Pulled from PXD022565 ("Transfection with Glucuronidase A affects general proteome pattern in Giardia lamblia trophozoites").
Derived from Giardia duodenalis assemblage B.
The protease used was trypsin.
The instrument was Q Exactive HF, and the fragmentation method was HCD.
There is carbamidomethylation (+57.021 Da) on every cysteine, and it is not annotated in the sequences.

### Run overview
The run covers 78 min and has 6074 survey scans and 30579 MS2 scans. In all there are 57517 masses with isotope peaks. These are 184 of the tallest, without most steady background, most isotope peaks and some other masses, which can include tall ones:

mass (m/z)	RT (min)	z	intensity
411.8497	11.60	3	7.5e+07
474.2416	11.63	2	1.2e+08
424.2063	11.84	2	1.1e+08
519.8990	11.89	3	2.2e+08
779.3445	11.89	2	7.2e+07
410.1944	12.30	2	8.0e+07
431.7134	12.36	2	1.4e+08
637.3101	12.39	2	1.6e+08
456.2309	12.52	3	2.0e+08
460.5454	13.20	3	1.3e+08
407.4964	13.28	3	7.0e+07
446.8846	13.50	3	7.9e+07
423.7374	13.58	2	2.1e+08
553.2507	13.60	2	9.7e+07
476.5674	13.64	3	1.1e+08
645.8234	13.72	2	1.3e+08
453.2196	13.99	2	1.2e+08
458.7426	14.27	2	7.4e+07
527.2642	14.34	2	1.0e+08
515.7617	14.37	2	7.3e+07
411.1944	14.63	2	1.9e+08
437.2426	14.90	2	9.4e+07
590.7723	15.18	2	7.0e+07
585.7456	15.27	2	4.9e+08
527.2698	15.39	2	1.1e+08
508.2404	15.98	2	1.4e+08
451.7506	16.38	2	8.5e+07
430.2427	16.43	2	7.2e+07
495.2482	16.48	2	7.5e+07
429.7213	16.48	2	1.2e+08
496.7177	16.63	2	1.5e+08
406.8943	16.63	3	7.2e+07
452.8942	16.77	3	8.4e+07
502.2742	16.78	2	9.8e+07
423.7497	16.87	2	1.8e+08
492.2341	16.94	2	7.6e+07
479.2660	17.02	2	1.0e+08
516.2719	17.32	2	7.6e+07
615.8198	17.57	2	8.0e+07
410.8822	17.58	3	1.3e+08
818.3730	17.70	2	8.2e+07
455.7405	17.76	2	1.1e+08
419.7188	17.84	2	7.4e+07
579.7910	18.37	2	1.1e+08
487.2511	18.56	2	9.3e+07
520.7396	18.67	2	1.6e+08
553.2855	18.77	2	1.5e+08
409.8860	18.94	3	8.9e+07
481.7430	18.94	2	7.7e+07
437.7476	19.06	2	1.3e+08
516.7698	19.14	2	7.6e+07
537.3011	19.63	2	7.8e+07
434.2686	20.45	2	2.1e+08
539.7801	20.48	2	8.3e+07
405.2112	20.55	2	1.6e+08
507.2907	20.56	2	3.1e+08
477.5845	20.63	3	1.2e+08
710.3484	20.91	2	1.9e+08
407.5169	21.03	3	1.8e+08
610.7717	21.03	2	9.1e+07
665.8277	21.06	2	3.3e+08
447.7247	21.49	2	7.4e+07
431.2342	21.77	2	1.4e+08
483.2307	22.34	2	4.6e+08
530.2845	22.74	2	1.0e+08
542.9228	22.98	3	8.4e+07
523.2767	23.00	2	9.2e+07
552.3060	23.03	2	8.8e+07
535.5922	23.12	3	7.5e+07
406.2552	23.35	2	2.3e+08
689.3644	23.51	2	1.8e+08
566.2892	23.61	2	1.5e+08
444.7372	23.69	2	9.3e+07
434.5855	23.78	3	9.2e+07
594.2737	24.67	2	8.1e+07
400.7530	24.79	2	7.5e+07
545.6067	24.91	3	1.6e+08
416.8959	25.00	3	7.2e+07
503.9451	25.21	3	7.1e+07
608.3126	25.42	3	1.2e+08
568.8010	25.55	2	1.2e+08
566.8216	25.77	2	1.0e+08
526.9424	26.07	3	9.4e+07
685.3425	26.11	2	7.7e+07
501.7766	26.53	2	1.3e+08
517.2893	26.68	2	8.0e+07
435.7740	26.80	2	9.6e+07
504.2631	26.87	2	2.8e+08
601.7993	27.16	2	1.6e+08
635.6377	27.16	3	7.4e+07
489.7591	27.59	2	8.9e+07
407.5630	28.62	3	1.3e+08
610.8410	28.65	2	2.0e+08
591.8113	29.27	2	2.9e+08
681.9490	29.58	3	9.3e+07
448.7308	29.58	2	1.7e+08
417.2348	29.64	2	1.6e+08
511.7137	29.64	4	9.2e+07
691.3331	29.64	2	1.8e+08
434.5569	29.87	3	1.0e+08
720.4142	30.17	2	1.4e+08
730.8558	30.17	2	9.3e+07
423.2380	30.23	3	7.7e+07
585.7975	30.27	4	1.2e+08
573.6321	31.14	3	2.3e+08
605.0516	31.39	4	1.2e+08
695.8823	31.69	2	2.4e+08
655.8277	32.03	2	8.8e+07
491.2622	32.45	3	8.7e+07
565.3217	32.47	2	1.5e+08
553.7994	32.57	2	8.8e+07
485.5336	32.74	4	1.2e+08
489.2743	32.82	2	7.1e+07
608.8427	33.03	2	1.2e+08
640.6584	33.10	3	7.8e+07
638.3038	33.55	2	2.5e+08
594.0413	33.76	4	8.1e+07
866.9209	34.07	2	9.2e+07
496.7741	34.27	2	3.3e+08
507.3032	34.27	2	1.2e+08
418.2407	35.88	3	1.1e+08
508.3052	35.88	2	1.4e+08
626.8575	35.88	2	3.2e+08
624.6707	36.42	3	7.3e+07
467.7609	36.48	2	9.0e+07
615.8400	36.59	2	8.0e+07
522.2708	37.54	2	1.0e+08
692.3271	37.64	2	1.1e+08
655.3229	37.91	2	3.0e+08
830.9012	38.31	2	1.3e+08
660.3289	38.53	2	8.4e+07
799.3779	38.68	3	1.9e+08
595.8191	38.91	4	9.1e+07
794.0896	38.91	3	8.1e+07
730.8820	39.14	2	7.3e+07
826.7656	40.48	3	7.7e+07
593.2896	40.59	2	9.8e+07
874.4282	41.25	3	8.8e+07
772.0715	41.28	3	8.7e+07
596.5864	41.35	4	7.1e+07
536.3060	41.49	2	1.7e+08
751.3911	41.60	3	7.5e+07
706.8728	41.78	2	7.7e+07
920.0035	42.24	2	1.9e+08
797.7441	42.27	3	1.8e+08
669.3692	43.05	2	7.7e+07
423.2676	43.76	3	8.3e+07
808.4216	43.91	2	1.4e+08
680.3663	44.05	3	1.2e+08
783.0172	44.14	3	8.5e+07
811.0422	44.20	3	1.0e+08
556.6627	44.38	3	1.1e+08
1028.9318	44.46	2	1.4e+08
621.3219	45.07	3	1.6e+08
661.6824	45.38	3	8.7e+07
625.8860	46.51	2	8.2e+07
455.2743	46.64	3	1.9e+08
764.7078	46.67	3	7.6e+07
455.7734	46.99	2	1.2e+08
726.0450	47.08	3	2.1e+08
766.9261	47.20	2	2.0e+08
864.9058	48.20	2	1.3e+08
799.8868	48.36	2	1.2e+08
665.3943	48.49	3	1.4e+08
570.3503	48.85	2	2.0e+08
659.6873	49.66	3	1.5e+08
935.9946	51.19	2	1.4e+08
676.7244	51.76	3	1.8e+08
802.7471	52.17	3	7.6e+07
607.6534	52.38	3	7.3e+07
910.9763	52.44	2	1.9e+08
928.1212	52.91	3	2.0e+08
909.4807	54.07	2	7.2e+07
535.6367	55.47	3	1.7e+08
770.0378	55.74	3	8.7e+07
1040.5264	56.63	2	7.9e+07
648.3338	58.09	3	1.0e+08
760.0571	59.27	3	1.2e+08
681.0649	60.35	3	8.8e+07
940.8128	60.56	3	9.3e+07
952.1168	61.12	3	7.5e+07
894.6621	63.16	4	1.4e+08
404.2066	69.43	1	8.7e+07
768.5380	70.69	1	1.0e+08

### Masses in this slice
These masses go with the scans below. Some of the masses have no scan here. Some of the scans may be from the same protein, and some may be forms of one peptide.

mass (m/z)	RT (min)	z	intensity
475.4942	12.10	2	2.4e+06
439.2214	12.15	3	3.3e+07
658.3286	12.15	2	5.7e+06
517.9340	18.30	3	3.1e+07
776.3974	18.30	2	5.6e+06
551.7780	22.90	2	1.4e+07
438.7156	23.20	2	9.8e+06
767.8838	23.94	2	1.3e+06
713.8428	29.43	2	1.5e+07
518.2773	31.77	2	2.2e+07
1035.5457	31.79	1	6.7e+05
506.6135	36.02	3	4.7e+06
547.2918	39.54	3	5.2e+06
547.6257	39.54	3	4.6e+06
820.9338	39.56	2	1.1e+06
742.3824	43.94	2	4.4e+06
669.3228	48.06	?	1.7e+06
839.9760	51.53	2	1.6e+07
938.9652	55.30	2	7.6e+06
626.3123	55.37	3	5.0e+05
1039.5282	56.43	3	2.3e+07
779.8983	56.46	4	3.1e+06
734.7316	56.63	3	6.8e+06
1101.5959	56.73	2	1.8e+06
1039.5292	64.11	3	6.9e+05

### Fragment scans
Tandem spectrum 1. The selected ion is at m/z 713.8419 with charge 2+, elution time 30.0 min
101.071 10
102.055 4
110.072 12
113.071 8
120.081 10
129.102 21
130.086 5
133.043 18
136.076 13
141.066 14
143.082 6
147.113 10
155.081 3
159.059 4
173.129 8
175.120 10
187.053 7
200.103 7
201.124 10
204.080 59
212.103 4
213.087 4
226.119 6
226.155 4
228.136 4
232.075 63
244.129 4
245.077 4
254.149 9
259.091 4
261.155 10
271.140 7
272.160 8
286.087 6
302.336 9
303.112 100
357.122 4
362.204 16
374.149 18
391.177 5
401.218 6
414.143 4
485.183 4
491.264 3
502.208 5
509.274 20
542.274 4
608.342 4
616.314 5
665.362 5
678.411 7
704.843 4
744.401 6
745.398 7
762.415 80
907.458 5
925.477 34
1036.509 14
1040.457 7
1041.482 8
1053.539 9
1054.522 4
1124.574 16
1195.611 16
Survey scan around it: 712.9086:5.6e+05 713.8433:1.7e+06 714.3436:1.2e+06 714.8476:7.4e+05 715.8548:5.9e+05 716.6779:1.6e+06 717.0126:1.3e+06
What it could be:
#1 CAAAQYPGVFTNK: firm, 99%
Protein: Transketolase (QR46_3322, A0A132NRR6)
Assignments: 147.11 = y1 | 261.16 = y2 | 362.20 = y3 | 509.27 = y4 | 608.34 = y5 | 665.36 = y6 | 762.42 = y7 | 925.48 = y8 | 1053.54 = y9 | 1124.57 = y10 | 1195.61 = y11 | 232.08 = b2 | 303.11 = b3 | 374.15 = b4 | 502.21 = b5 | 129.10 = y1-H2O | 130.09 = y1-NH3 | 244.13 = y2-NH3 | 491.26 = y4-H2O | 744.40 = y7-H2O | 1036.51 = y9-NH3 | 485.18 = b5-NH3 | 133.04 = a1 | 204.08 = a2 | 704.84 = prec-H2O²⁺ | 143.08 = AA internal | 155.08 = PG internal | 200.10 = AQ internal | 254.15 = PGV internal | 271.14 = AAQ internal | 401.22 = PGVF internal | 101.07 = imm. Q | 120.08 = imm. F | 136.08 = imm. Y

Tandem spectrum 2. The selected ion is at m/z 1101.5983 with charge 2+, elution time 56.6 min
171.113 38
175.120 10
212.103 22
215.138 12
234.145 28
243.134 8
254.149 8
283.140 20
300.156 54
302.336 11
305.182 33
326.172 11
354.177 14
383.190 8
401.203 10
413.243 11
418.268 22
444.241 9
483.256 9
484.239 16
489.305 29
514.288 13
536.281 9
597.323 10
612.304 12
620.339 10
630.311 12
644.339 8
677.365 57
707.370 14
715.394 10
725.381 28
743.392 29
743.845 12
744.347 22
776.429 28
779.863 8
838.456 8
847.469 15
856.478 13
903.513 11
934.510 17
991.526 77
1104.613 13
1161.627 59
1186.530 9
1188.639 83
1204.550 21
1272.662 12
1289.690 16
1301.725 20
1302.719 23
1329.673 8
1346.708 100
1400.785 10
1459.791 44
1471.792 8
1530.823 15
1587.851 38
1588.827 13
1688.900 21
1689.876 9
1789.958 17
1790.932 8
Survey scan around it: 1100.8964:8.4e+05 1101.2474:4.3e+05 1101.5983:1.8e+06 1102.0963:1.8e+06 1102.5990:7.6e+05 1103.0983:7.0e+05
What it could be:
#1 GIEITTGALGQGIGSAVGMALASK: firm, 99%
Protein: Transketolase (QR46_3322, A0A132NRR6)
Assignments: 234.15 = y2 | 305.18 = y3 | 418.27 = y4 | 489.31 = y5 | 620.34 = y6 | 677.37 = y7 | 776.43 = y8 | 847.47 = y9 | 934.51 = y10 | 991.53 = y11 | 1104.61 = y12 | 1161.63 = y13 | 1289.69 = y14 | 1346.71 = y15 | 1459.79 = y16 | 1530.82 = y17 | 1587.85 = y18 | 1688.90 = y19 | 1789.96 = y20 | 171.11 = b2 | 300.16 = b3 | 413.24 = b4 | 514.29 = b5 | 743.39 = b8 | 856.48 = b9 | 1272.66 = y14-NH3 | 1329.67 = y15-NH3 | 597.32 = b6-H2O | 725.38 = b8-H2O | 715.39 = a8 | 215.14 = IT internal | 243.13 = IE internal

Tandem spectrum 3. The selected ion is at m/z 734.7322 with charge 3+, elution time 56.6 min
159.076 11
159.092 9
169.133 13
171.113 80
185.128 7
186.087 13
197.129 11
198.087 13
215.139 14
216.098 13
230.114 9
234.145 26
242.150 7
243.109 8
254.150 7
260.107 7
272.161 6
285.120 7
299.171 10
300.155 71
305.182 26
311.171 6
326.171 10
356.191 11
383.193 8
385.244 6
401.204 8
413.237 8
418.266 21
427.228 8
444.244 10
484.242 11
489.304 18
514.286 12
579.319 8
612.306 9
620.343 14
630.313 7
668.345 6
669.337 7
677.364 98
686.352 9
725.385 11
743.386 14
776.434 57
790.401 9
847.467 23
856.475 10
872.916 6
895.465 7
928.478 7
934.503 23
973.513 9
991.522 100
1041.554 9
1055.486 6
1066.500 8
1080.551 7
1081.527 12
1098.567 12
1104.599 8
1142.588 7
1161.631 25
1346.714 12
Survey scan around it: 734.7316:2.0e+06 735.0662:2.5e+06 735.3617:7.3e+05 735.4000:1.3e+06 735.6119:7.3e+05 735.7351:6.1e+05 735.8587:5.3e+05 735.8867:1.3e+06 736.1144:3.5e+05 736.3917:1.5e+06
Same neutral mass as scan 2, at another charge and at about the same time. Shared peaks include scan 2's y7, y8, y9, y10, y11, y12, y13 and y15.
What it could be:
#1 GIEITTGALGQGIGSAVGMALASK: firm, 99%
Protein: Transketolase (QR46_3322, A0A132NRR6)
Assignments: 234.15 = y2 | 305.18 = y3 | 418.27 = y4 | 489.30 = y5 | 620.34 = y6 | 677.36 = y7 | 776.43 = y8 | 847.47 = y9 | 934.50 = y10 | 991.52 = y11 | 1104.60 = y12 | 1161.63 = y13 | 1346.71 = y15 | 895.47 = y20²⁺ | 171.11 = b2 | 300.16 = b3 | 413.24 = b4 | 514.29 = b5 | 743.39 = b8 | 856.48 = b9 | 1041.55 = b11 | 1098.57 = b12 | 973.51 = y11-H2O | 725.39 = b8-H2O | 272.16 = a3 | 385.24 = a4 | 159.08 = TG internal | 185.13 = AL internal | 186.09 = GQ internal | 197.13 = IT-H2O internal | 198.09 = GSA-H2O internal | 215.14 = IT internal | 216.10 = GSA internal | 230.11 = TGA internal | 242.15 = GAL internal | 243.11 = GQG internal | 260.11 = GMA internal | 299.17 = LGQ internal | 356.19 = LGQG internal

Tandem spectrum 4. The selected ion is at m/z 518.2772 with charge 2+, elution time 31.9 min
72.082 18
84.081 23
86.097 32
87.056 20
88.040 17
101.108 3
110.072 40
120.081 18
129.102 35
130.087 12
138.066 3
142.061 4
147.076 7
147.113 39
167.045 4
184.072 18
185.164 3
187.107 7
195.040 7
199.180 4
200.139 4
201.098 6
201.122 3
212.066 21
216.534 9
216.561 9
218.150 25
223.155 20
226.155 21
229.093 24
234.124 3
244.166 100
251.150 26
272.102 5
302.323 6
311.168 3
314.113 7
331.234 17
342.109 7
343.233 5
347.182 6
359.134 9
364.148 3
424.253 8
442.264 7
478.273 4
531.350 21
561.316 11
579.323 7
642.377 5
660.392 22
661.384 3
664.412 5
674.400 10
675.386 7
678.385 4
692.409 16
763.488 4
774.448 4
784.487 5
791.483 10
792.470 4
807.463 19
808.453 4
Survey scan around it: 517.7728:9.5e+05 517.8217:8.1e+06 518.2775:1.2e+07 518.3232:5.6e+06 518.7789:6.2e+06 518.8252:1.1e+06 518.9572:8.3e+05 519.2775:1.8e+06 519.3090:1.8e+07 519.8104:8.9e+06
What it could be:
#1 NNFESIIAK: firm, 99%
Protein: Transketolase (QR46_3322, A0A132NRR6)
Assignments: 147.11 = y1 | 218.15 = y2 | 331.23 = y3 | 531.35 = y5 | 660.39 = y6 | 807.46 = y7 | 229.09 = b2 | 129.10 = y1-H2O | 130.09 = y1-NH3 | 200.14 = y2-H2O | 201.12 = y2-NH3 | 642.38 = y6-H2O | 212.07 = b2-NH3 | 359.13 = b3-NH3 | 87.06 = a1 | 201.10 = a2 | 364.15 = FES internal | 84.08 = imm. K-NH3 | 86.10 = imm. L/I | 101.11 = imm. K | 120.08 = imm. F

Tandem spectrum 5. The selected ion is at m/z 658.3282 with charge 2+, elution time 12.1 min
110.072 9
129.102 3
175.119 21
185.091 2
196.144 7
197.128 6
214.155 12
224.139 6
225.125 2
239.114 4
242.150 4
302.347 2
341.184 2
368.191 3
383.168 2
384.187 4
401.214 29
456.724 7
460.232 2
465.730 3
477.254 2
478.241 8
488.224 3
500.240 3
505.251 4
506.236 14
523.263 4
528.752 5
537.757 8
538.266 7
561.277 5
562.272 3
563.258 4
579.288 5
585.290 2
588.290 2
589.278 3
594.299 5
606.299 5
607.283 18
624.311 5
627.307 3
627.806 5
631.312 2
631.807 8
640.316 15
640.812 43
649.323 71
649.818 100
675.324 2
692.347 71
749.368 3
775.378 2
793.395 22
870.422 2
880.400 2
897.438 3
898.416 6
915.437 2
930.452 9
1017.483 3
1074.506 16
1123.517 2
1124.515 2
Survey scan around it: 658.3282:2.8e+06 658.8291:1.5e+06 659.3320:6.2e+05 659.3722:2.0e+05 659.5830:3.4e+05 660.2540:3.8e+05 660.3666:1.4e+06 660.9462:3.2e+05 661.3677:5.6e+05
What it could be:
#1 QLGSHTPGHPER: firm, 99%
Protein: Transketolase (QR46_3322, A0A132NRR6)
Assignments: 175.12 = y1 | 401.21 = y3 | 692.35 = y6 | 793.40 = y7 | 930.45 = y8 | 465.73 = y8²⁺ | 1017.48 = y9 | 1074.51 = y10 | 537.76 = y10²⁺ | 594.30 = y11²⁺ | 242.15 = b2 | 523.26 = b5 | 624.31 = b6 | 915.44 = b9 | 384.19 = y3-NH3 | 675.32 = y6-NH3 | 775.38 = y7-H2O | 456.72 = y8-H2O²⁺ | 500.24 = y9-H2O²⁺ | 528.75 = y10-H2O²⁺ | 585.29 = y11-H2O²⁺ | 224.14 = b2-H2O | 225.13 = b2-NH3 | 368.19 = b4-H2O | 505.25 = b5-H2O | 506.24 = b5-NH3 | 606.30 = b6-H2O | 607.28 = b6-NH3 | 897.44 = b9-H2O | 898.42 = b9-NH3 | 1123.52 = b11-H2O | 1124.52 = b11-NH3 | 562.27 = b11-H2O²⁺ | 214.16 = a2 | 649.32 = prec-H2O²⁺ | 649.82 = prec-NH3²⁺ | 239.11 = HT internal | 383.17 = GSHT internal | 110.07 = imm. H

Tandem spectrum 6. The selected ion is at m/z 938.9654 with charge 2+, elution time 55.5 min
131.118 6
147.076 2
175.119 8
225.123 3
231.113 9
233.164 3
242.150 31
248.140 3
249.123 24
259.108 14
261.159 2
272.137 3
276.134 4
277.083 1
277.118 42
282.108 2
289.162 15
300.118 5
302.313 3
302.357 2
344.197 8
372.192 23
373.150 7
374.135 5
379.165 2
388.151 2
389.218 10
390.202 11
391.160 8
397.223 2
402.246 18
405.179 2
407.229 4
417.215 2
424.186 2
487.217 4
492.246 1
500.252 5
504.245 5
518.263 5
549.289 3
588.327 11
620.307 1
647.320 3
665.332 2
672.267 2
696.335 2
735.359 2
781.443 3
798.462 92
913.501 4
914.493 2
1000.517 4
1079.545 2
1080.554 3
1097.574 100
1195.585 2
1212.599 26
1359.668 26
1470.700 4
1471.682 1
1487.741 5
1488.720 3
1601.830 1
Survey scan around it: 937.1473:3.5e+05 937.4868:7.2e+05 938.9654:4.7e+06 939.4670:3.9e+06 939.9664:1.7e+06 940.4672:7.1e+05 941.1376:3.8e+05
What it could be:
#1 EFLQFDPSDPLWINR: firm, 99%
Protein: Transketolase (QR46_3322, A0A132NRR6)
Assignments: 175.12 = y1 | 289.16 = y2 | 402.25 = y3 | 588.33 = y4 | 798.46 = y6 | 1000.52 = y8 | 1097.57 = y9 | 549.29 = y9²⁺ | 1212.60 = y10 | 1359.67 = y11 | 1487.74 = y12 | 277.12 = b2 | 390.20 = b3 | 518.26 = b4 | 665.33 = b5 | 272.14 = y2-NH3 | 781.44 = y6-NH3 | 492.25 = y8-NH3²⁺ | 1080.55 = y9-NH3 | 1195.59 = y10-NH3 | 1470.70 = y12-NH3 | 735.36 = y12-H2O²⁺ | 259.11 = b2-H2O | 372.19 = b3-H2O | 500.25 = b4-H2O | 647.32 = b5-H2O | 249.12 = a2 | 233.16 = FL-CO internal | 242.15 = LQ internal | 248.14 = QF-CO internal | 261.16 = FL internal | 276.13 = QF internal | 282.11 = DPS-H2O internal | 300.12 = DPS internal | 389.22 = FLQ internal | 391.16 = QFD internal | 397.22 = PLW internal | 504.25 = LQFD internal | 696.34 = PSDPLW internal

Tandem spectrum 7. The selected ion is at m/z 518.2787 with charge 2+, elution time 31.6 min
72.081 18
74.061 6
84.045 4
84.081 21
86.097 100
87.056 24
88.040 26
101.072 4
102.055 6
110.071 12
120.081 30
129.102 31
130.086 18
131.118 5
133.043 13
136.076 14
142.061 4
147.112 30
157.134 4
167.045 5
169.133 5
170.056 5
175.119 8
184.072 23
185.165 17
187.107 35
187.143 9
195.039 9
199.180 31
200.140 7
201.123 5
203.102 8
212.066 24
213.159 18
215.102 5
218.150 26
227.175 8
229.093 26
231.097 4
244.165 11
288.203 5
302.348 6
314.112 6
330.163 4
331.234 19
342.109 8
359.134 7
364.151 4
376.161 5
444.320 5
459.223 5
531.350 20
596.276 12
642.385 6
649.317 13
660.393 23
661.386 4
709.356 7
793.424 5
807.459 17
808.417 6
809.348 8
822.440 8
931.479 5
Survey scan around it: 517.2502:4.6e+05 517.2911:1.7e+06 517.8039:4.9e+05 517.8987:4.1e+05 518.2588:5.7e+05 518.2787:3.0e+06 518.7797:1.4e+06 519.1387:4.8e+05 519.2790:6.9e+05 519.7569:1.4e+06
The same precursor as scan 4 and at about the same time. The peaks in common include scan 4's b2, y1, y2, y3, y5, y6 and y7.
What it could be:
#1 NNFESIIAK: firm, 99%
Protein: Transketolase (QR46_3322, A0A132NRR6)
Assignments: 147.11 = y1 | 218.15 = y2 | 331.23 = y3 | 444.32 = y4 | 531.35 = y5 | 660.39 = y6 | 807.46 = y7 | 229.09 = b2 | 376.16 = b3 | 129.10 = y1-H2O | 130.09 = y1-NH3 | 200.14 = y2-H2O | 201.12 = y2-NH3 | 642.39 = y6-H2O | 212.07 = b2-NH3 | 359.13 = b3-NH3 | 87.06 = a1 | 199.18 = II-CO internal | 227.18 = II internal | 364.15 = FES internal | 84.05 = imm. E-H2O | 84.08 = imm. K-NH3 | 86.10 = imm. L/I | 102.06 = imm. E | 120.08 = imm. F

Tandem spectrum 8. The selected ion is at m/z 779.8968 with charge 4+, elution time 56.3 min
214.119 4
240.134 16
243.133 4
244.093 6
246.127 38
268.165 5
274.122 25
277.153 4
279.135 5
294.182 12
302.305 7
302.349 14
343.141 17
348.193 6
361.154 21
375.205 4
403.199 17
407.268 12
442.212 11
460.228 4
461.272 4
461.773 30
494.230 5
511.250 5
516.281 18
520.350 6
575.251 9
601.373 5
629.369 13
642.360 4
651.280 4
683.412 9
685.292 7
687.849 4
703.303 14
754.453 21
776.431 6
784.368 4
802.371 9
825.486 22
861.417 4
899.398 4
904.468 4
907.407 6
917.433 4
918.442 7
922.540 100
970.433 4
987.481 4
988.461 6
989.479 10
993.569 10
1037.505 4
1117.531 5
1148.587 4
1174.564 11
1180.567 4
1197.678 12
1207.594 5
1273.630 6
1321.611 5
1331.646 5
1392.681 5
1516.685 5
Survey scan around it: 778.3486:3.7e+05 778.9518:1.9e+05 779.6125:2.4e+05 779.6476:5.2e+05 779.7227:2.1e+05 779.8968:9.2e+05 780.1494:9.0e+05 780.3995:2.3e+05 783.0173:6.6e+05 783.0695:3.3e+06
What it could be:
#1 CLSVDQVNAANSGHPGTPIGFAPAAYILFK isolated at M+1: good, 95%
Protein: Transketolase (QR46_3322, A0A132NRR6)
Assignments: 294.18 = y2 | 407.27 = y3 | 520.35 = y4 | 683.41 = y5 | 754.45 = y6 | 825.49 = y7 | 922.54 = y8 | 461.77 = y8²⁺ | 993.57 = y9 | 1197.68 = y11 | 274.12 = b2 | 361.15 = b3 | 460.23 = b4 | 575.25 = b5 | 703.30 = b6 | 802.37 = b7 | 988.46 = b20²⁺ | 277.15 = y2-NH3 | 1148.59 = y23-H2O²⁺ | 343.14 = b3-H2O | 442.21 = b4-H2O | 685.29 = b6-H2O | 784.37 = b7-H2O | 899.40 = b8-NH3 | 970.43 = b9-NH3 | 246.13 = a2 | 214.12 = VN internal | 240.13 = APA internal | 244.09 = DQ internal | 268.17 = PIG internal | 348.19 = AYI internal | 403.20 = PAAY internal | 461.27 = AYIL internal | 516.28 = PAAYI internal | 629.37 = PAAYIL internal

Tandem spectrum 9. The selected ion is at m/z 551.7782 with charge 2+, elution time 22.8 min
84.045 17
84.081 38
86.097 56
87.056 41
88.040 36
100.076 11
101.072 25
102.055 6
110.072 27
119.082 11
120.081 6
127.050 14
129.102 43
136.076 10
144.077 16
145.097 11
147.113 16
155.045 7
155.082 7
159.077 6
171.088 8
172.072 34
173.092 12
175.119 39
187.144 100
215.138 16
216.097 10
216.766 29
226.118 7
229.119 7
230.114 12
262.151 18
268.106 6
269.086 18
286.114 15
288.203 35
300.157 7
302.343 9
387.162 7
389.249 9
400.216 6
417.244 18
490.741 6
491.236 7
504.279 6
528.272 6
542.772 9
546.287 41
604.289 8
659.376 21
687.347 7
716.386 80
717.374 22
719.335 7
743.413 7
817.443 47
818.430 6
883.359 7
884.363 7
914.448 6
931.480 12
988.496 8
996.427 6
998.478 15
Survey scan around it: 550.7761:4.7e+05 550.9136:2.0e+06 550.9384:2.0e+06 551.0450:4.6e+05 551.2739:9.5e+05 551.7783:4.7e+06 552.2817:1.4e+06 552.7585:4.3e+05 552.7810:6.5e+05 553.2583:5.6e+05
What it could be:
#1 NGNTGLEELR: firm, 99%
Protein: Transketolase (QR46_3322, A0A132NRR6)
Assignments: 175.12 = y1 | 288.20 = y2 | 417.24 = y3 | 546.29 = y4 | 659.38 = y5 | 716.39 = y6 | 817.44 = y7 | 931.48 = y8 | 988.50 = y9 | 172.07 = b2 | 286.11 = b3 | 387.16 = b4 | 400.22 = y3-NH3 | 528.27 = y4-H2O | 914.45 = y8-NH3 | 155.05 = b2-NH3 | 268.11 = b3-H2O | 269.09 = b3-NH3 | 87.06 = a1 | 144.08 = a2 | 542.77 = prec-H2O²⁺ | 159.08 = TG internal | 216.10 = NT internal | 300.16 = GLE internal | 84.05 = imm. E-H2O | 86.10 = imm. L/I | 102.06 = imm. E

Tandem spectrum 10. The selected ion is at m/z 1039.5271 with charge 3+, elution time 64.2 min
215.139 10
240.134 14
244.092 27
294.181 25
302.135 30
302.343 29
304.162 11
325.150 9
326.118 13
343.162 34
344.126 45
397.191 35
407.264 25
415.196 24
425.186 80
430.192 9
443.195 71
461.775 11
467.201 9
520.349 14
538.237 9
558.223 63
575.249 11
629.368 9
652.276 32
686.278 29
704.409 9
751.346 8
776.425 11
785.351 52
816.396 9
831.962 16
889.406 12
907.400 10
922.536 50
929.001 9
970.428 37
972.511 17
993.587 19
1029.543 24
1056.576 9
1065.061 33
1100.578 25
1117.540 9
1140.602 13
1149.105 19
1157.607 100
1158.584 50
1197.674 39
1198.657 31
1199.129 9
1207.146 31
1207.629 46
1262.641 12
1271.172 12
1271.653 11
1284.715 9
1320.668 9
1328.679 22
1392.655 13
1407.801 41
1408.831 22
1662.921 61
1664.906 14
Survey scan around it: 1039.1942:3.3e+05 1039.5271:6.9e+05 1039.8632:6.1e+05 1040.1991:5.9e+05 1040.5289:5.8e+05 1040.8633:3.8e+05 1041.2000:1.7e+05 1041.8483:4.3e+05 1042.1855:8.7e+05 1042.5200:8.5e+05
What it could be:
#1 CLSVDQVNAANSGHPGTPIGFAPAAYILFK isolated at M+1: firm, 99%
Protein: Transketolase (QR46_3322, A0A132NRR6)
Assignments: 294.18 = y2 | 407.26 = y3 | 520.35 = y4 | 922.54 = y8 | 461.78 = y8²⁺ | 993.59 = y9 | 1197.67 = y11 | 1407.80 = y13 | 704.41 = y13²⁺ | 1662.92 = y16 | 831.96 = y16²⁺ | 929.00 = y18²⁺ | 972.51 = y19²⁺ | 1029.54 = y20²⁺ | 1065.06 = y21²⁺ | 1100.58 = y22²⁺ | 1157.61 = y23²⁺ | 1207.15 = y24²⁺ | 1271.17 = y25²⁺ | 1328.68 = y26²⁺ | 575.25 = b5 | 1149.11 = y23-NH3²⁺ | 1262.64 = y25-NH3²⁺ | 686.28 = b6-NH3 | 785.35 = b7-NH3 | 970.43 = b9-NH3 | 240.13 = APA internal | 244.09 = DQ internal | 302.14 = SVD internal | 343.16 = VDQ internal | 430.19 = SVDQ internal | 629.37 = PAAYIL internal

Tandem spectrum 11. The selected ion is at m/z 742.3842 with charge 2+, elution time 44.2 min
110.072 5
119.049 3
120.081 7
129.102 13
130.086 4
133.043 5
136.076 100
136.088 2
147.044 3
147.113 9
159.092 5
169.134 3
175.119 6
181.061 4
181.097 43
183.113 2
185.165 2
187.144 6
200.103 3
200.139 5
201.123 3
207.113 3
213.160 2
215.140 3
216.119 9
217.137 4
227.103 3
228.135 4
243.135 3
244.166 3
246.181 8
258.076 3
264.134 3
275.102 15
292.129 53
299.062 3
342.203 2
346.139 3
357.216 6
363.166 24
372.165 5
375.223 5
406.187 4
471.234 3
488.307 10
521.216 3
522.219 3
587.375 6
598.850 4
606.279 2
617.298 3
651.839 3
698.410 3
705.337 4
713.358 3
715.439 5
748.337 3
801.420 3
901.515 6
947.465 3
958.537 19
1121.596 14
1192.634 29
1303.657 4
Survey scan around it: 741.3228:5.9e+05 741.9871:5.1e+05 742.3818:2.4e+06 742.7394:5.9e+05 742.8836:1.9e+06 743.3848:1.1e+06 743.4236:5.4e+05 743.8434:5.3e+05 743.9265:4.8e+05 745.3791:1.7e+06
What it could be:
#1 YQAYGWQVLEVK: firm, 99%
Protein: Transketolase (QR46_3322, A0A132NRR6)
Assignments: 147.11 = y1 | 246.18 = y2 | 375.22 = y3 | 488.31 = y4 | 587.38 = y5 | 715.44 = y6 | 901.52 = y7 | 958.54 = y8 | 1121.60 = y9 | 1192.63 = y10 | 292.13 = b2 | 363.17 = b3 | 129.10 = y1-H2O | 130.09 = y1-NH3 | 357.22 = y3-H2O | 698.41 = y6-NH3 | 1303.66 = y11-NH3 | 651.84 = y11-H2O²⁺ | 275.10 = b2-NH3 | 346.14 = b3-NH3 | 264.13 = a2 | 185.17 = VL-CO internal | 200.10 = QA internal | 200.14 = QV-CO internal | 213.16 = VL internal | 215.14 = LE-CO internal | 228.14 = QV internal | 243.14 = LE internal | 342.20 = VLE internal | 372.17 = GWQ internal | 471.23 = GWQV internal | 136.08 = imm. Y | 159.09 = imm. W

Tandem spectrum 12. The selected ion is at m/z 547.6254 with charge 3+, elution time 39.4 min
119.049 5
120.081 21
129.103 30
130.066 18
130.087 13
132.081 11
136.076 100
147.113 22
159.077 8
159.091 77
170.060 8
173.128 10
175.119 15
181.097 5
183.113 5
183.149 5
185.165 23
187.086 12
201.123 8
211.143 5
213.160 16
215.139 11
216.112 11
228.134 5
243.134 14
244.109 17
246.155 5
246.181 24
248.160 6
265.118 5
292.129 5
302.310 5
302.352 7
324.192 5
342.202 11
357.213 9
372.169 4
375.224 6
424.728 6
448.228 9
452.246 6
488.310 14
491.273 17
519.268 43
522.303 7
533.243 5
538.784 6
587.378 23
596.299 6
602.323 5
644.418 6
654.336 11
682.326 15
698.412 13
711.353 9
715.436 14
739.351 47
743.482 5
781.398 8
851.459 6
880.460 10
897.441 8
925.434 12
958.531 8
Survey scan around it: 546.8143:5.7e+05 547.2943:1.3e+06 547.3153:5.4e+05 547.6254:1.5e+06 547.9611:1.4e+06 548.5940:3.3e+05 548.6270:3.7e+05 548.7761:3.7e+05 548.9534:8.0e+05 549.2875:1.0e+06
What it could be:
#1 RYQAYGWQVLEVK isolated at M+1: firm, 99%
Protein: Transketolase (QR46_3322, A0A132NRR6)
Assignments: 147.11 = y1 | 246.18 = y2 | 375.22 = y3 | 488.31 = y4 | 587.38 = y5 | 715.44 = y6 | 958.53 = y8 | 448.23 = b3 | 519.27 = b4 | 682.33 = b5 | 739.35 = b6 | 925.43 = b7 | 129.10 = y1-H2O | 130.09 = y1-NH3 | 357.21 = y3-H2O | 698.41 = y6-NH3 | 491.27 = a4 | 654.34 = a5 | 711.35 = a6 | 897.44 = a7 | 185.17 = VL-CO internal | 213.16 = VL internal | 215.14 = LE-CO internal | 216.11 = GW-CO internal | 228.13 = QV internal | 243.13 = LE internal | 244.11 = GW internal | 292.13 = YQ internal | 324.19 = VLE-H2O internal | 342.20 = VLE internal | 372.17 = GWQ internal | 136.08 = imm. Y | 159.09 = imm. W

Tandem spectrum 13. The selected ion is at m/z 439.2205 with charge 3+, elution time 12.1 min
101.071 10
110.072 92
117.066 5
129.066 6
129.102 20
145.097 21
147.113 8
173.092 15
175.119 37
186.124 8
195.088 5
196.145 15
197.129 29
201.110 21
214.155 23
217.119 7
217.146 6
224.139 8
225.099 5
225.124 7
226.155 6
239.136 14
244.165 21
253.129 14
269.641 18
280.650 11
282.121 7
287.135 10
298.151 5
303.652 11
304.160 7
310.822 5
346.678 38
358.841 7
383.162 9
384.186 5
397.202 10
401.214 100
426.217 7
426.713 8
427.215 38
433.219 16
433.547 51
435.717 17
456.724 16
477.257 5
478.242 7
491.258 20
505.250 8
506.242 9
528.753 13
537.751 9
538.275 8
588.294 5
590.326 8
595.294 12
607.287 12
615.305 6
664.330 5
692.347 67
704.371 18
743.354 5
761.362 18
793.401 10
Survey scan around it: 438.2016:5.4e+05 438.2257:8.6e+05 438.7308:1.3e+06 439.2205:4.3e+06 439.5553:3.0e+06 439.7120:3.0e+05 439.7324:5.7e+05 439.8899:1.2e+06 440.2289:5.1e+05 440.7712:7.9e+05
Same neutral mass as scan 5, in a different charge state and at about the same time. Shared peaks include scan 5's y1, y3, y6 and y7.
What it could be:
#1 QLGSHTPGHPER: firm, 99%
Protein: Transketolase (QR46_3322, A0A132NRR6)
Assignments: 175.12 = y1 | 304.16 = y2 | 401.21 = y3 | 201.11 = y3²⁺ | 538.28 = y4 | 269.64 = y4²⁺ | 595.29 = y5 | 298.15 = y5²⁺ | 692.35 = y6 | 346.68 = y6²⁺ | 793.40 = y7 | 397.20 = y7²⁺ | 358.84 = y10³⁺ | 287.14 = y2-NH3 | 384.19 = y3-NH3 | 456.72 = y8-H2O²⁺ | 528.75 = y10-H2O²⁺ | 224.14 = b2-H2O | 225.12 = b2-NH3 | 505.25 = b5-H2O | 253.13 = b5-H2O²⁺ | 607.29 = b6-NH3 | 303.65 = b6-H2O²⁺ | 761.36 = b8-NH3 | 101.07 = a1 | 214.16 = a2 | 433.22 = prec-H2O³⁺ | 433.55 = prec-NH3³⁺ | 195.09 = GH internal | 225.10 = SH internal | 282.12 = GSH internal | 110.07 = imm. H

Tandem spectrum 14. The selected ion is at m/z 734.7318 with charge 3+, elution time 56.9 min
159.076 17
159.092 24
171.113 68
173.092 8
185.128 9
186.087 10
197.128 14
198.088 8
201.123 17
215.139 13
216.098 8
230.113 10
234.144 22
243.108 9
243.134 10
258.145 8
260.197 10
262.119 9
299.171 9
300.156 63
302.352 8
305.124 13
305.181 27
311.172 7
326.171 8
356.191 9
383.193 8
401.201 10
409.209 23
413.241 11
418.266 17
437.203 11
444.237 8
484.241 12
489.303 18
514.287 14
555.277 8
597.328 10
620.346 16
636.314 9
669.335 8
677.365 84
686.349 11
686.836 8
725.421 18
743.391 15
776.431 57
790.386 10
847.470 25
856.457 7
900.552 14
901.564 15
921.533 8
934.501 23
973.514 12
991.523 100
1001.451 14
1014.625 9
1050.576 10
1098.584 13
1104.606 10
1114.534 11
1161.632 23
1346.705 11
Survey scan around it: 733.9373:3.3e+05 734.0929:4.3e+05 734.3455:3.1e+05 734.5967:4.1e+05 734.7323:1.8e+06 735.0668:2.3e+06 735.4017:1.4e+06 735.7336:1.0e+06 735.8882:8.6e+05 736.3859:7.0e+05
The same precursor as scan 3 and at about the same time. Shared peaks include that scan's y7, y8, y9, y10, y11, y12, y13 and y15.
What it could be:
#1 GIEITTGALGQGIGSAVGMALASK: firm, 99%
Protein: Transketolase (QR46_3322, A0A132NRR6)
Assignments: 234.14 = y2 | 305.18 = y3 | 418.27 = y4 | 489.30 = y5 | 620.35 = y6 | 677.37 = y7 | 776.43 = y8 | 847.47 = y9 | 934.50 = y10 | 991.52 = y11 | 1104.61 = y12 | 1161.63 = y13 | 1346.71 = y15 | 171.11 = b2 | 300.16 = b3 | 413.24 = b4 | 514.29 = b5 | 743.39 = b8 | 1098.58 = b12 | 201.12 = y4-NH3²⁺ | 973.51 = y11-H2O | 597.33 = b6-H2O | 159.08 = TG internal | 185.13 = AL internal | 186.09 = GQ internal | 197.13 = IT-H2O internal | 198.09 = GSA-H2O internal | 215.14 = IT internal | 216.10 = GSA internal | 230.11 = TGA internal | 243.11 = GQG internal | 243.13 = IE internal | 258.15 = IGS internal | 299.17 = LGQ internal | 356.19 = LGQG internal

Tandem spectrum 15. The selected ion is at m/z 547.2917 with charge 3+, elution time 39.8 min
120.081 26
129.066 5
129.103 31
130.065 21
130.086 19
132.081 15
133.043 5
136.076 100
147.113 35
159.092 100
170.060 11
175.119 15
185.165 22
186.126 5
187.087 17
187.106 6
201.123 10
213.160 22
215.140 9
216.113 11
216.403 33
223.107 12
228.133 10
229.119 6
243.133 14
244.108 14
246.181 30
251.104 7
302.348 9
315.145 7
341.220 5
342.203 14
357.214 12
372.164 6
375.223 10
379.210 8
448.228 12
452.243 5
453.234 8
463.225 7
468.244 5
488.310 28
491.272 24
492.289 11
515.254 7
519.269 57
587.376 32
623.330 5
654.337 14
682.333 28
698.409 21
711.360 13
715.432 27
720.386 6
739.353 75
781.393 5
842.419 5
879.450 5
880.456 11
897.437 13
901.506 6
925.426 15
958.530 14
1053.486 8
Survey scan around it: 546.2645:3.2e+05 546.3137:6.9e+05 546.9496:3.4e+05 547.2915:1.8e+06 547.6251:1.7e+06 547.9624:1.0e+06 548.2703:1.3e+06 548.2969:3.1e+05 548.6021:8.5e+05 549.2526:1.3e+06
Compared with scan 11, the neutral mass is about 156.10 Da heavier. Recurring here: scan 11's y1, y2, y3, y4, y5, y6, y7 and y8. Moved by the same mass: scan 11's b2 to 448.23 (b3 here), b3 to 519.27 (b4 here).
What it could be:
#1 RYQAYGWQVLEVK: firm, 99%
Protein: Transketolase (QR46_3322, A0A132NRR6)
Assignments: 147.11 = y1 | 246.18 = y2 | 375.22 = y3 | 488.31 = y4 | 587.38 = y5 | 715.43 = y6 | 901.51 = y7 | 958.53 = y8 | 448.23 = b3 | 519.27 = b4 | 682.33 = b5 | 739.35 = b6 | 925.43 = b7 | 463.23 = b7²⁺ | 1053.49 = b8 | 129.10 = y1-H2O | 130.09 = y1-NH3 | 357.21 = y3-H2O | 698.41 = y6-NH3 | 491.27 = a4 | 654.34 = a5 | 711.36 = a6 | 897.44 = a7 | 185.17 = VL-CO internal | 201.12 = EV-CO internal | 213.16 = VL internal | 215.14 = LE-CO internal | 216.11 = GW-CO internal | 228.13 = QV internal | 229.12 = EV internal | 243.13 = LE internal | 244.11 = GW internal | 315.15 = WQ internal | 341.22 = QVL internal | 342.20 = VLE internal | 372.16 = GWQ internal | 136.08 = imm. Y | 159.09 = imm. W

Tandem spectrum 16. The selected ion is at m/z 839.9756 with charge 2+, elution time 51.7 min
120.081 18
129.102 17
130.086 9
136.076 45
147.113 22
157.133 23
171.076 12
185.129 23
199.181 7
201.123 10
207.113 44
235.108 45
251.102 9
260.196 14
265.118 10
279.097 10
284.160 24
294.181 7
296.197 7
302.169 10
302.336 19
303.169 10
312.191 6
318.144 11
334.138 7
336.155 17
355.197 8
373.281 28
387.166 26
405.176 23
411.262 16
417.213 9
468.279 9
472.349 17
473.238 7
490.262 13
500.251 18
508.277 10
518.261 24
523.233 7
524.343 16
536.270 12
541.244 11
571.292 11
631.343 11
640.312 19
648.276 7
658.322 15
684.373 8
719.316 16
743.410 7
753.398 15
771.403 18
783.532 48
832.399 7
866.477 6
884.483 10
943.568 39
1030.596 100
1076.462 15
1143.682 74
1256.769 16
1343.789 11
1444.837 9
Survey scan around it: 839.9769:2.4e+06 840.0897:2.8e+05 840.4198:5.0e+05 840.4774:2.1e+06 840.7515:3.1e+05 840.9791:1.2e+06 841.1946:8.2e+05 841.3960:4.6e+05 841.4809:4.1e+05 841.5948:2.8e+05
What it could be:
#1 AYTSLLSCPTLVIIK: firm, 99%
Protein: Transketolase (QR46_3322, A0A132NRR6)
Assignments: 147.11 = y1 | 260.20 = y2 | 373.28 = y3 | 472.35 = y4 | 783.53 = y7 | 943.57 = y8 | 1030.60 = y9 | 1143.68 = y10 | 1256.77 = y11 | 1343.79 = y12 | 1444.84 = y13 | 235.11 = b2 | 336.16 = b3 | 536.27 = b5 | 129.10 = y1-H2O | 130.09 = y1-NH3 | 318.14 = b3-H2O | 405.18 = b4-H2O | 518.26 = b5-H2O | 631.34 = b6-H2O | 207.11 = a2 | 508.28 = a5 | 201.12 = SL internal | 265.12 = YT internal | 284.16 = TSL-H2O internal | 294.18 = PTL-H2O internal | 302.17 = TSL internal | 312.19 = PTL internal | 411.26 = PTLV internal | 524.34 = PTLVI internal | 136.08 = imm. Y

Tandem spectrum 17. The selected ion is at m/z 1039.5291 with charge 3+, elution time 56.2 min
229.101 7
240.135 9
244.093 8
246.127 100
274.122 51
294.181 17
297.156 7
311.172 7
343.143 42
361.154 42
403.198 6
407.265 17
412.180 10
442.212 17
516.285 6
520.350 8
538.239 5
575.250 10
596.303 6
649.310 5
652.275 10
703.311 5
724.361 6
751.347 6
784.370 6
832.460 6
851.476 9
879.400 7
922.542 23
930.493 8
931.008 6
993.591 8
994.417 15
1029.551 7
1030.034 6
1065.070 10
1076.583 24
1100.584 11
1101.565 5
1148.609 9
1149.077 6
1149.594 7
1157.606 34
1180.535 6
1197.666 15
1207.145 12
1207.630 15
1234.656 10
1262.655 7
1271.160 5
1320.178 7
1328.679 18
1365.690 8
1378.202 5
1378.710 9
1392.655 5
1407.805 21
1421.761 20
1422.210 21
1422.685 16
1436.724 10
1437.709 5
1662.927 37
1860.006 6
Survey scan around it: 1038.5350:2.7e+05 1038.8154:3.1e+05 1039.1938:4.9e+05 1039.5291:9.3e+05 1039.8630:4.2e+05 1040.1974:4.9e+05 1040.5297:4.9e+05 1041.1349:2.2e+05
What it could be:
#1 CLSVDQVNAANSGHPGTPIGFAPAAYILFK isolated at M+1: firm, 99%
Protein: Transketolase (QR46_3322, A0A132NRR6)
Assignments: 294.18 = y2 | 407.27 = y3 | 520.35 = y4 | 922.54 = y8 | 993.59 = y9 | 1197.67 = y11 | 1407.81 = y13 | 1662.93 = y16 | 1029.55 = y20²⁺ | 1065.07 = y21²⁺ | 1100.58 = y22²⁺ | 1157.61 = y23²⁺ | 1207.15 = y24²⁺ | 1271.16 = y25²⁺ | 1328.68 = y26²⁺ | 1378.20 = y27²⁺ | 274.12 = b2 | 361.15 = b3 | 575.25 = b5 | 703.31 = b6 | 1148.61 = y23-H2O²⁺ | 1149.08 = y23-NH3²⁺ | 1262.66 = y25-NH3²⁺ | 1320.18 = y26-NH3²⁺ | 343.14 = b3-H2O | 442.21 = b4-H2O | 784.37 = b7-H2O | 246.13 = a2 | 240.14 = APA internal | 244.09 = DQ internal | 311.17 = APAA internal | 403.20 = PAAY internal | 516.29 = PAAYI internal | 1378.71 = y27²⁺ isotope

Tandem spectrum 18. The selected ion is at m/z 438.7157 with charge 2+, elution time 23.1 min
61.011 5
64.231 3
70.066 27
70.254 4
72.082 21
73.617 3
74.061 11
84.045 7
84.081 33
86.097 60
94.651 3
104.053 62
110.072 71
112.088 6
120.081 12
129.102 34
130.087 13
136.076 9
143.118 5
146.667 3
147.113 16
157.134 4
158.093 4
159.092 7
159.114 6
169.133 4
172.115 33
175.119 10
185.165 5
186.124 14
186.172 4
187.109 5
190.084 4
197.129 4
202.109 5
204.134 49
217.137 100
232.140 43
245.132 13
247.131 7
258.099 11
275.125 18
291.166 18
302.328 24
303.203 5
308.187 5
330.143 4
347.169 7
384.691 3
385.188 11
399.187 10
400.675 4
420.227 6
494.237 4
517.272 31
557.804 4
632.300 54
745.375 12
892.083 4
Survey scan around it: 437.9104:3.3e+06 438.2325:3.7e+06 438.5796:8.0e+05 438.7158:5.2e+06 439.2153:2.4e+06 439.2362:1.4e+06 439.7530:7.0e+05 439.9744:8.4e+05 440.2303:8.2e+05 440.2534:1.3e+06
What it could be:
#1 MLDGIDGR: firm, 99%
Protein: Transketolase (QR46_3322, A0A132NRR6)
Assignments: 175.12 = y1 | 232.14 = y2 | 347.17 = y3 | 517.27 = y5 | 632.30 = y6 | 245.13 = b2 | 158.09 = y1-NH3 | 330.14 = y3-NH3 | 217.14 = a2 | 86.10 = imm. L/I | 104.05 = imm. M | 112.09 = imm. R-NH3

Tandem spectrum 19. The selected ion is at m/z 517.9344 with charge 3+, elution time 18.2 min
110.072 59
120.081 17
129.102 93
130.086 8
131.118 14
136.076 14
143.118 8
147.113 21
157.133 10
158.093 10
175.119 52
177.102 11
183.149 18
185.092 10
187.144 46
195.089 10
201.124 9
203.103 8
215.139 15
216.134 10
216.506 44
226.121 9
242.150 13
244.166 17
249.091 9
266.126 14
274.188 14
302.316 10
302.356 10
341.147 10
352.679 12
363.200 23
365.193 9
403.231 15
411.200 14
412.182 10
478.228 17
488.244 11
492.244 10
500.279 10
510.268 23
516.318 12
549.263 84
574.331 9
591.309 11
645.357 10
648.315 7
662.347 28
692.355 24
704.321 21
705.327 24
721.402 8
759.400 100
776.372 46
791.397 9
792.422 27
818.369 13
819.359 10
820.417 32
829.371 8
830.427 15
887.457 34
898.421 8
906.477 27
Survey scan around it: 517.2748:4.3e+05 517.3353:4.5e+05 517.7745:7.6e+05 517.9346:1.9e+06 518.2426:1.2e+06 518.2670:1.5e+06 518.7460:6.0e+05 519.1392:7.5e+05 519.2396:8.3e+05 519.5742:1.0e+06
What it could be:
#1 QGTAAVHGAPLGESTR: firm, 99%
Protein: Transketolase (QR46_3322, A0A132NRR6)
Assignments: 175.12 = y1 | 363.20 = y3 | 492.24 = y4 | 549.26 = y5 | 662.35 = y6 | 759.40 = y7 | 887.46 = y9 | 341.15 = b4-NH3 | 411.20 = b5-H2O | 412.18 = b5-NH3 | 510.27 = b6-H2O | 648.32 = b7-NH3 | 705.33 = b8-NH3 | 352.68 = b8-H2O²⁺ | 776.37 = b9-NH3 | 158.09 = a2 | 195.09 = HG internal | 226.12 = GAP internal | 242.15 = AAV internal | 266.13 = HGA internal | 365.19 = AVHG internal | 110.07 = imm. H

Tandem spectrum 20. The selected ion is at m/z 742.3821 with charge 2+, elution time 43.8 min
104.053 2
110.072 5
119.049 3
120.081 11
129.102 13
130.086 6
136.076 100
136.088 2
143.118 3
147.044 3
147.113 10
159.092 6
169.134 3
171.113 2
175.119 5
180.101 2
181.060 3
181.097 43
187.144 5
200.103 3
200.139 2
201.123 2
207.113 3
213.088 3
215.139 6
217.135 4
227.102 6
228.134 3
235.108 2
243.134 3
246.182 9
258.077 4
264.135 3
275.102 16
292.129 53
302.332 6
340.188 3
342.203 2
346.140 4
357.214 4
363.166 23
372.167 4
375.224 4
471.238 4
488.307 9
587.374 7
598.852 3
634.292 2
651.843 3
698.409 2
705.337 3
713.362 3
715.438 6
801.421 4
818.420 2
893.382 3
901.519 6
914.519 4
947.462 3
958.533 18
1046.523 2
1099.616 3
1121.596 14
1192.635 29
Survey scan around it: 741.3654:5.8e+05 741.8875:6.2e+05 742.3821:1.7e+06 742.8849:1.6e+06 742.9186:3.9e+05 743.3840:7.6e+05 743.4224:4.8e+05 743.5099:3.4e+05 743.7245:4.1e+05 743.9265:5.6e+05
Same precursor as scan 11 and at about the same time. Recurring here: scan 11's y3, y4, y5, y6, y7, y8, y9 and y10.
What it could be:
#1 YQAYGWQVLEVK: firm, 99%
Protein: Transketolase (QR46_3322, A0A132NRR6)
Assignments: 147.11 = y1 | 246.18 = y2 | 375.22 = y3 | 488.31 = y4 | 587.37 = y5 | 715.44 = y6 | 901.52 = y7 | 958.53 = y8 | 1121.60 = y9 | 1192.64 = y10 | 292.13 = b2 | 363.17 = b3 | 129.10 = y1-H2O | 130.09 = y1-NH3 | 357.21 = y3-H2O | 698.41 = y6-NH3 | 651.84 = y11-H2O²⁺ | 275.10 = b2-NH3 | 346.14 = b3-NH3 | 264.14 = a2 | 200.10 = QA internal | 200.14 = QV-CO internal | 207.11 = AY-CO internal | 215.14 = LE-CO internal | 228.13 = QV internal | 235.11 = AY internal | 243.13 = LE internal | 342.20 = VLE internal | 372.17 = GWQ internal | 471.24 = GWQV internal | 136.08 = imm. Y | 159.09 = imm. W

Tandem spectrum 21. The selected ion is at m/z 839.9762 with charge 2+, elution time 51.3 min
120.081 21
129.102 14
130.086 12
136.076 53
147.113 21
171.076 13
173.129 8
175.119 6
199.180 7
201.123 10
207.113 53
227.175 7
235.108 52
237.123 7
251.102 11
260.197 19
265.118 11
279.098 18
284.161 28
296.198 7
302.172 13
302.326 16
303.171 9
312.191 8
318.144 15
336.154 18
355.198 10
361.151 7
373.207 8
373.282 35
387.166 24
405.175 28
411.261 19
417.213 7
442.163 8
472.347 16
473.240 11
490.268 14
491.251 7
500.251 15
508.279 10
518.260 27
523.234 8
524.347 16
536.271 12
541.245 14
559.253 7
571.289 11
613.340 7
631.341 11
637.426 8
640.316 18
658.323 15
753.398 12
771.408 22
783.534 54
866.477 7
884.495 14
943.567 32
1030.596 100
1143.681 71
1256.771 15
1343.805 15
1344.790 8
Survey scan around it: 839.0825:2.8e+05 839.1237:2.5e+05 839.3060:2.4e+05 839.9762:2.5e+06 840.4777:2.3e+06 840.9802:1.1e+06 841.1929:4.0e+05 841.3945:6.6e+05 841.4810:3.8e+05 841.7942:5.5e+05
The same precursor as scan 16 and at about the same time. Shared peaks include scan 16's y3, y4, y7, y8, y9, y10, y11 and y12.
What it could be:
#1 AYTSLLSCPTLVIIK: firm, 99%
Protein: Transketolase (QR46_3322, A0A132NRR6)
Assignments: 147.11 = y1 | 260.20 = y2 | 373.28 = y3 | 472.35 = y4 | 783.53 = y7 | 943.57 = y8 | 1030.60 = y9 | 1143.68 = y10 | 1256.77 = y11 | 1343.81 = y12 | 235.11 = b2 | 336.15 = b3 | 536.27 = b5 | 129.10 = y1-H2O | 130.09 = y1-NH3 | 318.14 = b3-H2O | 405.18 = b4-H2O | 518.26 = b5-H2O | 631.34 = b6-H2O | 207.11 = a2 | 508.28 = a5 | 173.13 = SL-CO internal | 199.18 = LL-CO internal | 201.12 = SL internal | 227.18 = LL internal | 237.12 = YT-CO internal | 265.12 = YT internal | 284.16 = TSL-H2O internal | 302.17 = TSL internal | 312.19 = PTL internal | 411.26 = PTLV internal | 524.35 = PTLVI internal | 637.43 = PTLVII internal | 136.08 = imm. Y

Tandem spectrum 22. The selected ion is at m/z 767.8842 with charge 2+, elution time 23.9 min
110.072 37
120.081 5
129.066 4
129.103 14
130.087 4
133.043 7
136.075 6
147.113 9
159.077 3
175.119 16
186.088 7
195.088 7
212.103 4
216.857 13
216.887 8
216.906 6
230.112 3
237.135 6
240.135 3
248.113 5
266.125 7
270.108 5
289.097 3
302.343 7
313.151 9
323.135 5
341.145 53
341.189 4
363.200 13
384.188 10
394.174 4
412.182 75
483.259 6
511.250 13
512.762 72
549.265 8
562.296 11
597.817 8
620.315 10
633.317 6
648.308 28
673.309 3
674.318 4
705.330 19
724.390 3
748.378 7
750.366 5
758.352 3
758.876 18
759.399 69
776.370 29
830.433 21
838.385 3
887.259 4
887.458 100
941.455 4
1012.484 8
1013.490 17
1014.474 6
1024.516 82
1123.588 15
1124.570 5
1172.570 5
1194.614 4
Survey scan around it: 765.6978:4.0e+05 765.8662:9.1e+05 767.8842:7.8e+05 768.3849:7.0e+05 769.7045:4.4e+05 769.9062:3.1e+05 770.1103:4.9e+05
Relative to scan 19, this peptide measures about 17.03 Da lighter. The peaks in common include scan 19's y1, y3, y5, y7 and y9.
What it could be:
#1 (pyro)-QGTAAVHGAPLGESTR: firm, 99%
Protein: Transketolase (QR46_3322, A0A132NRR6)
Assignments: 175.12 = y1 | 363.20 = y3 | 549.27 = y5 | 759.40 = y7 | 830.43 = y8 | 887.46 = y9 | 1024.52 = y10 | 512.76 = y10²⁺ | 1123.59 = y11 | 562.30 = y11²⁺ | 1194.61 = y12 | 597.82 = y12²⁺ | 270.11 = b3 | 341.15 = b4 | 412.18 = b5 | 511.25 = b6 | 648.31 = b7 | 705.33 = b8 | 776.37 = b9 | 1172.57 = b13 | 323.14 = b4-H2O | 394.17 = b5-H2O | 758.35 = b9-H2O | 313.15 = a4 | 384.19 = a5 | 483.26 = a6 | 620.32 = a7 | 748.38 = a9 | 758.88 = prec-H2O²⁺ | 129.07 = GA internal | 159.08 = GT internal | 195.09 = HG internal | 212.10 = GTA-H2O internal | 230.11 = GTA internal | 237.14 = VH internal | 266.13 = HGA internal | 110.07 = imm. H

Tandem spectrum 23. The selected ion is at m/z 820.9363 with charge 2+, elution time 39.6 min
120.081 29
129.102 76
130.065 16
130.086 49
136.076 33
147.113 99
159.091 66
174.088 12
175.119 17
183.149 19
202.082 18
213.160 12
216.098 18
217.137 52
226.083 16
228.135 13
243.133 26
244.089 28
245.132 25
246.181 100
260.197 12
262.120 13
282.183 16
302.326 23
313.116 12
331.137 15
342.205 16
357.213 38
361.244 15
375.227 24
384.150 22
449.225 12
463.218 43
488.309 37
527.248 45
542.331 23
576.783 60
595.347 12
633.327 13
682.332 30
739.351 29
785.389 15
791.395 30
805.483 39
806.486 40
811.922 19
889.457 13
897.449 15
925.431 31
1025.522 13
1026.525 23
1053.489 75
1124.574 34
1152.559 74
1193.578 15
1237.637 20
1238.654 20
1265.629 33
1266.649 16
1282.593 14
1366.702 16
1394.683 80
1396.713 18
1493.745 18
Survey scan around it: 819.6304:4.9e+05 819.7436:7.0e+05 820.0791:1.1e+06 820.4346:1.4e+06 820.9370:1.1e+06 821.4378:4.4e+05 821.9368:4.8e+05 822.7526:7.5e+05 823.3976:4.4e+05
What it could be:
#1 RYQAYGWQVLEVK isolated at M+1: firm, 99%
Protein: Transketolase (QR46_3322, A0A132NRR6)
Assignments: 147.11 = y1 | 246.18 = y2 | 375.23 = y3 | 488.31 = y4 | 682.33 = b5 | 739.35 = b6 | 925.43 = b7 | 463.22 = b7²⁺ | 1053.49 = b8 | 527.25 = b8²⁺ | 1152.56 = b9 | 576.78 = b9²⁺ | 633.33 = b10²⁺ | 1394.68 = b11 | 1493.75 = b12 | 129.10 = y1-H2O | 130.09 = y1-NH3 | 357.21 = y3-H2O | 811.92 = prec-NH3²⁺ | 213.16 = VL internal | 228.14 = QV internal | 243.13 = LE internal | 342.21 = VLE internal | 136.08 = imm. Y | 159.09 = imm. W

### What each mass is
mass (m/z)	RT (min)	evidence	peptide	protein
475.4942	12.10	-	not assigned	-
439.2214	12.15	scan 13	QLGSHTPGHPER	Transketolase (A0A132NRR6)
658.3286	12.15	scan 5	QLGSHTPGHPER	Transketolase (A0A132NRR6)
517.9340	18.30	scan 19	QGTAAVHGAPLGESTR	Transketolase (A0A132NRR6)
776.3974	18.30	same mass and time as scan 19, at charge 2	QGTAAVHGAPLGESTR	Transketolase (A0A132NRR6)
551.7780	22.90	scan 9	NGNTGLEELR	Transketolase (A0A132NRR6)
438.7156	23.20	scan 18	MLDGIDGR	Transketolase (A0A132NRR6)
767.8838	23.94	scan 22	(pyro)-QGTAAVHGAPLGESTR	Transketolase (A0A132NRR6)
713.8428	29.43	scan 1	CAAAQYPGVFTNK	Transketolase (A0A132NRR6)
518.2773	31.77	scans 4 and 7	NNFESIIAK	Transketolase (A0A132NRR6)
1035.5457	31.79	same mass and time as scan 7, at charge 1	NNFESIIAK	Transketolase (A0A132NRR6)
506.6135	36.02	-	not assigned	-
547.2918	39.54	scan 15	RYQAYGWQVLEVK	Transketolase (A0A132NRR6)
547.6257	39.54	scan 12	RYQAYGWQVLEVK isolated at M+1	Transketolase (A0A132NRR6)
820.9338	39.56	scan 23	RYQAYGWQVLEVK isolated at M+1	Transketolase (A0A132NRR6)
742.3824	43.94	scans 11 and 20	YQAYGWQVLEVK	Transketolase (A0A132NRR6)
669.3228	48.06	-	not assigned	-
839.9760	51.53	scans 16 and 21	AYTSLLSCPTLVIIK	Transketolase (A0A132NRR6)
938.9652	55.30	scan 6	EFLQFDPSDPLWINR	Transketolase (A0A132NRR6)
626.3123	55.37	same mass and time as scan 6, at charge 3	EFLQFDPSDPLWINR	Transketolase (A0A132NRR6)
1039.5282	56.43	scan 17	CLSVDQVNAANSGHPGTPIGFAPAAYILFK isolated at M+1	Transketolase (A0A132NRR6)
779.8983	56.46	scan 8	CLSVDQVNAANSGHPGTPIGFAPAAYILFK isolated at M+1	Transketolase (A0A132NRR6)
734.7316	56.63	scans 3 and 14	GIEITTGALGQGIGSAVGMALASK	Transketolase (A0A132NRR6)
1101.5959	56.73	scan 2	GIEITTGALGQGIGSAVGMALASK	Transketolase (A0A132NRR6)
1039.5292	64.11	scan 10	CLSVDQVNAANSGHPGTPIGFAPAAYILFK isolated at M+1	Transketolase (A0A132NRR6)

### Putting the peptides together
- Scans 1, 2, 3, 4, 5, 6, 7, 8, 9, 10, 11, 12, 13, 14, 15, 16, 17, 18, 19, 20, 21, 22 and 23: 12 peptides of Transketolase (QR46_3322, A0A132NRR6). These scans cover residues 1-8, 15-59, 94-105, 110-146, 202-224, 230-244, 254-269 and 291-299 of its 719 residues.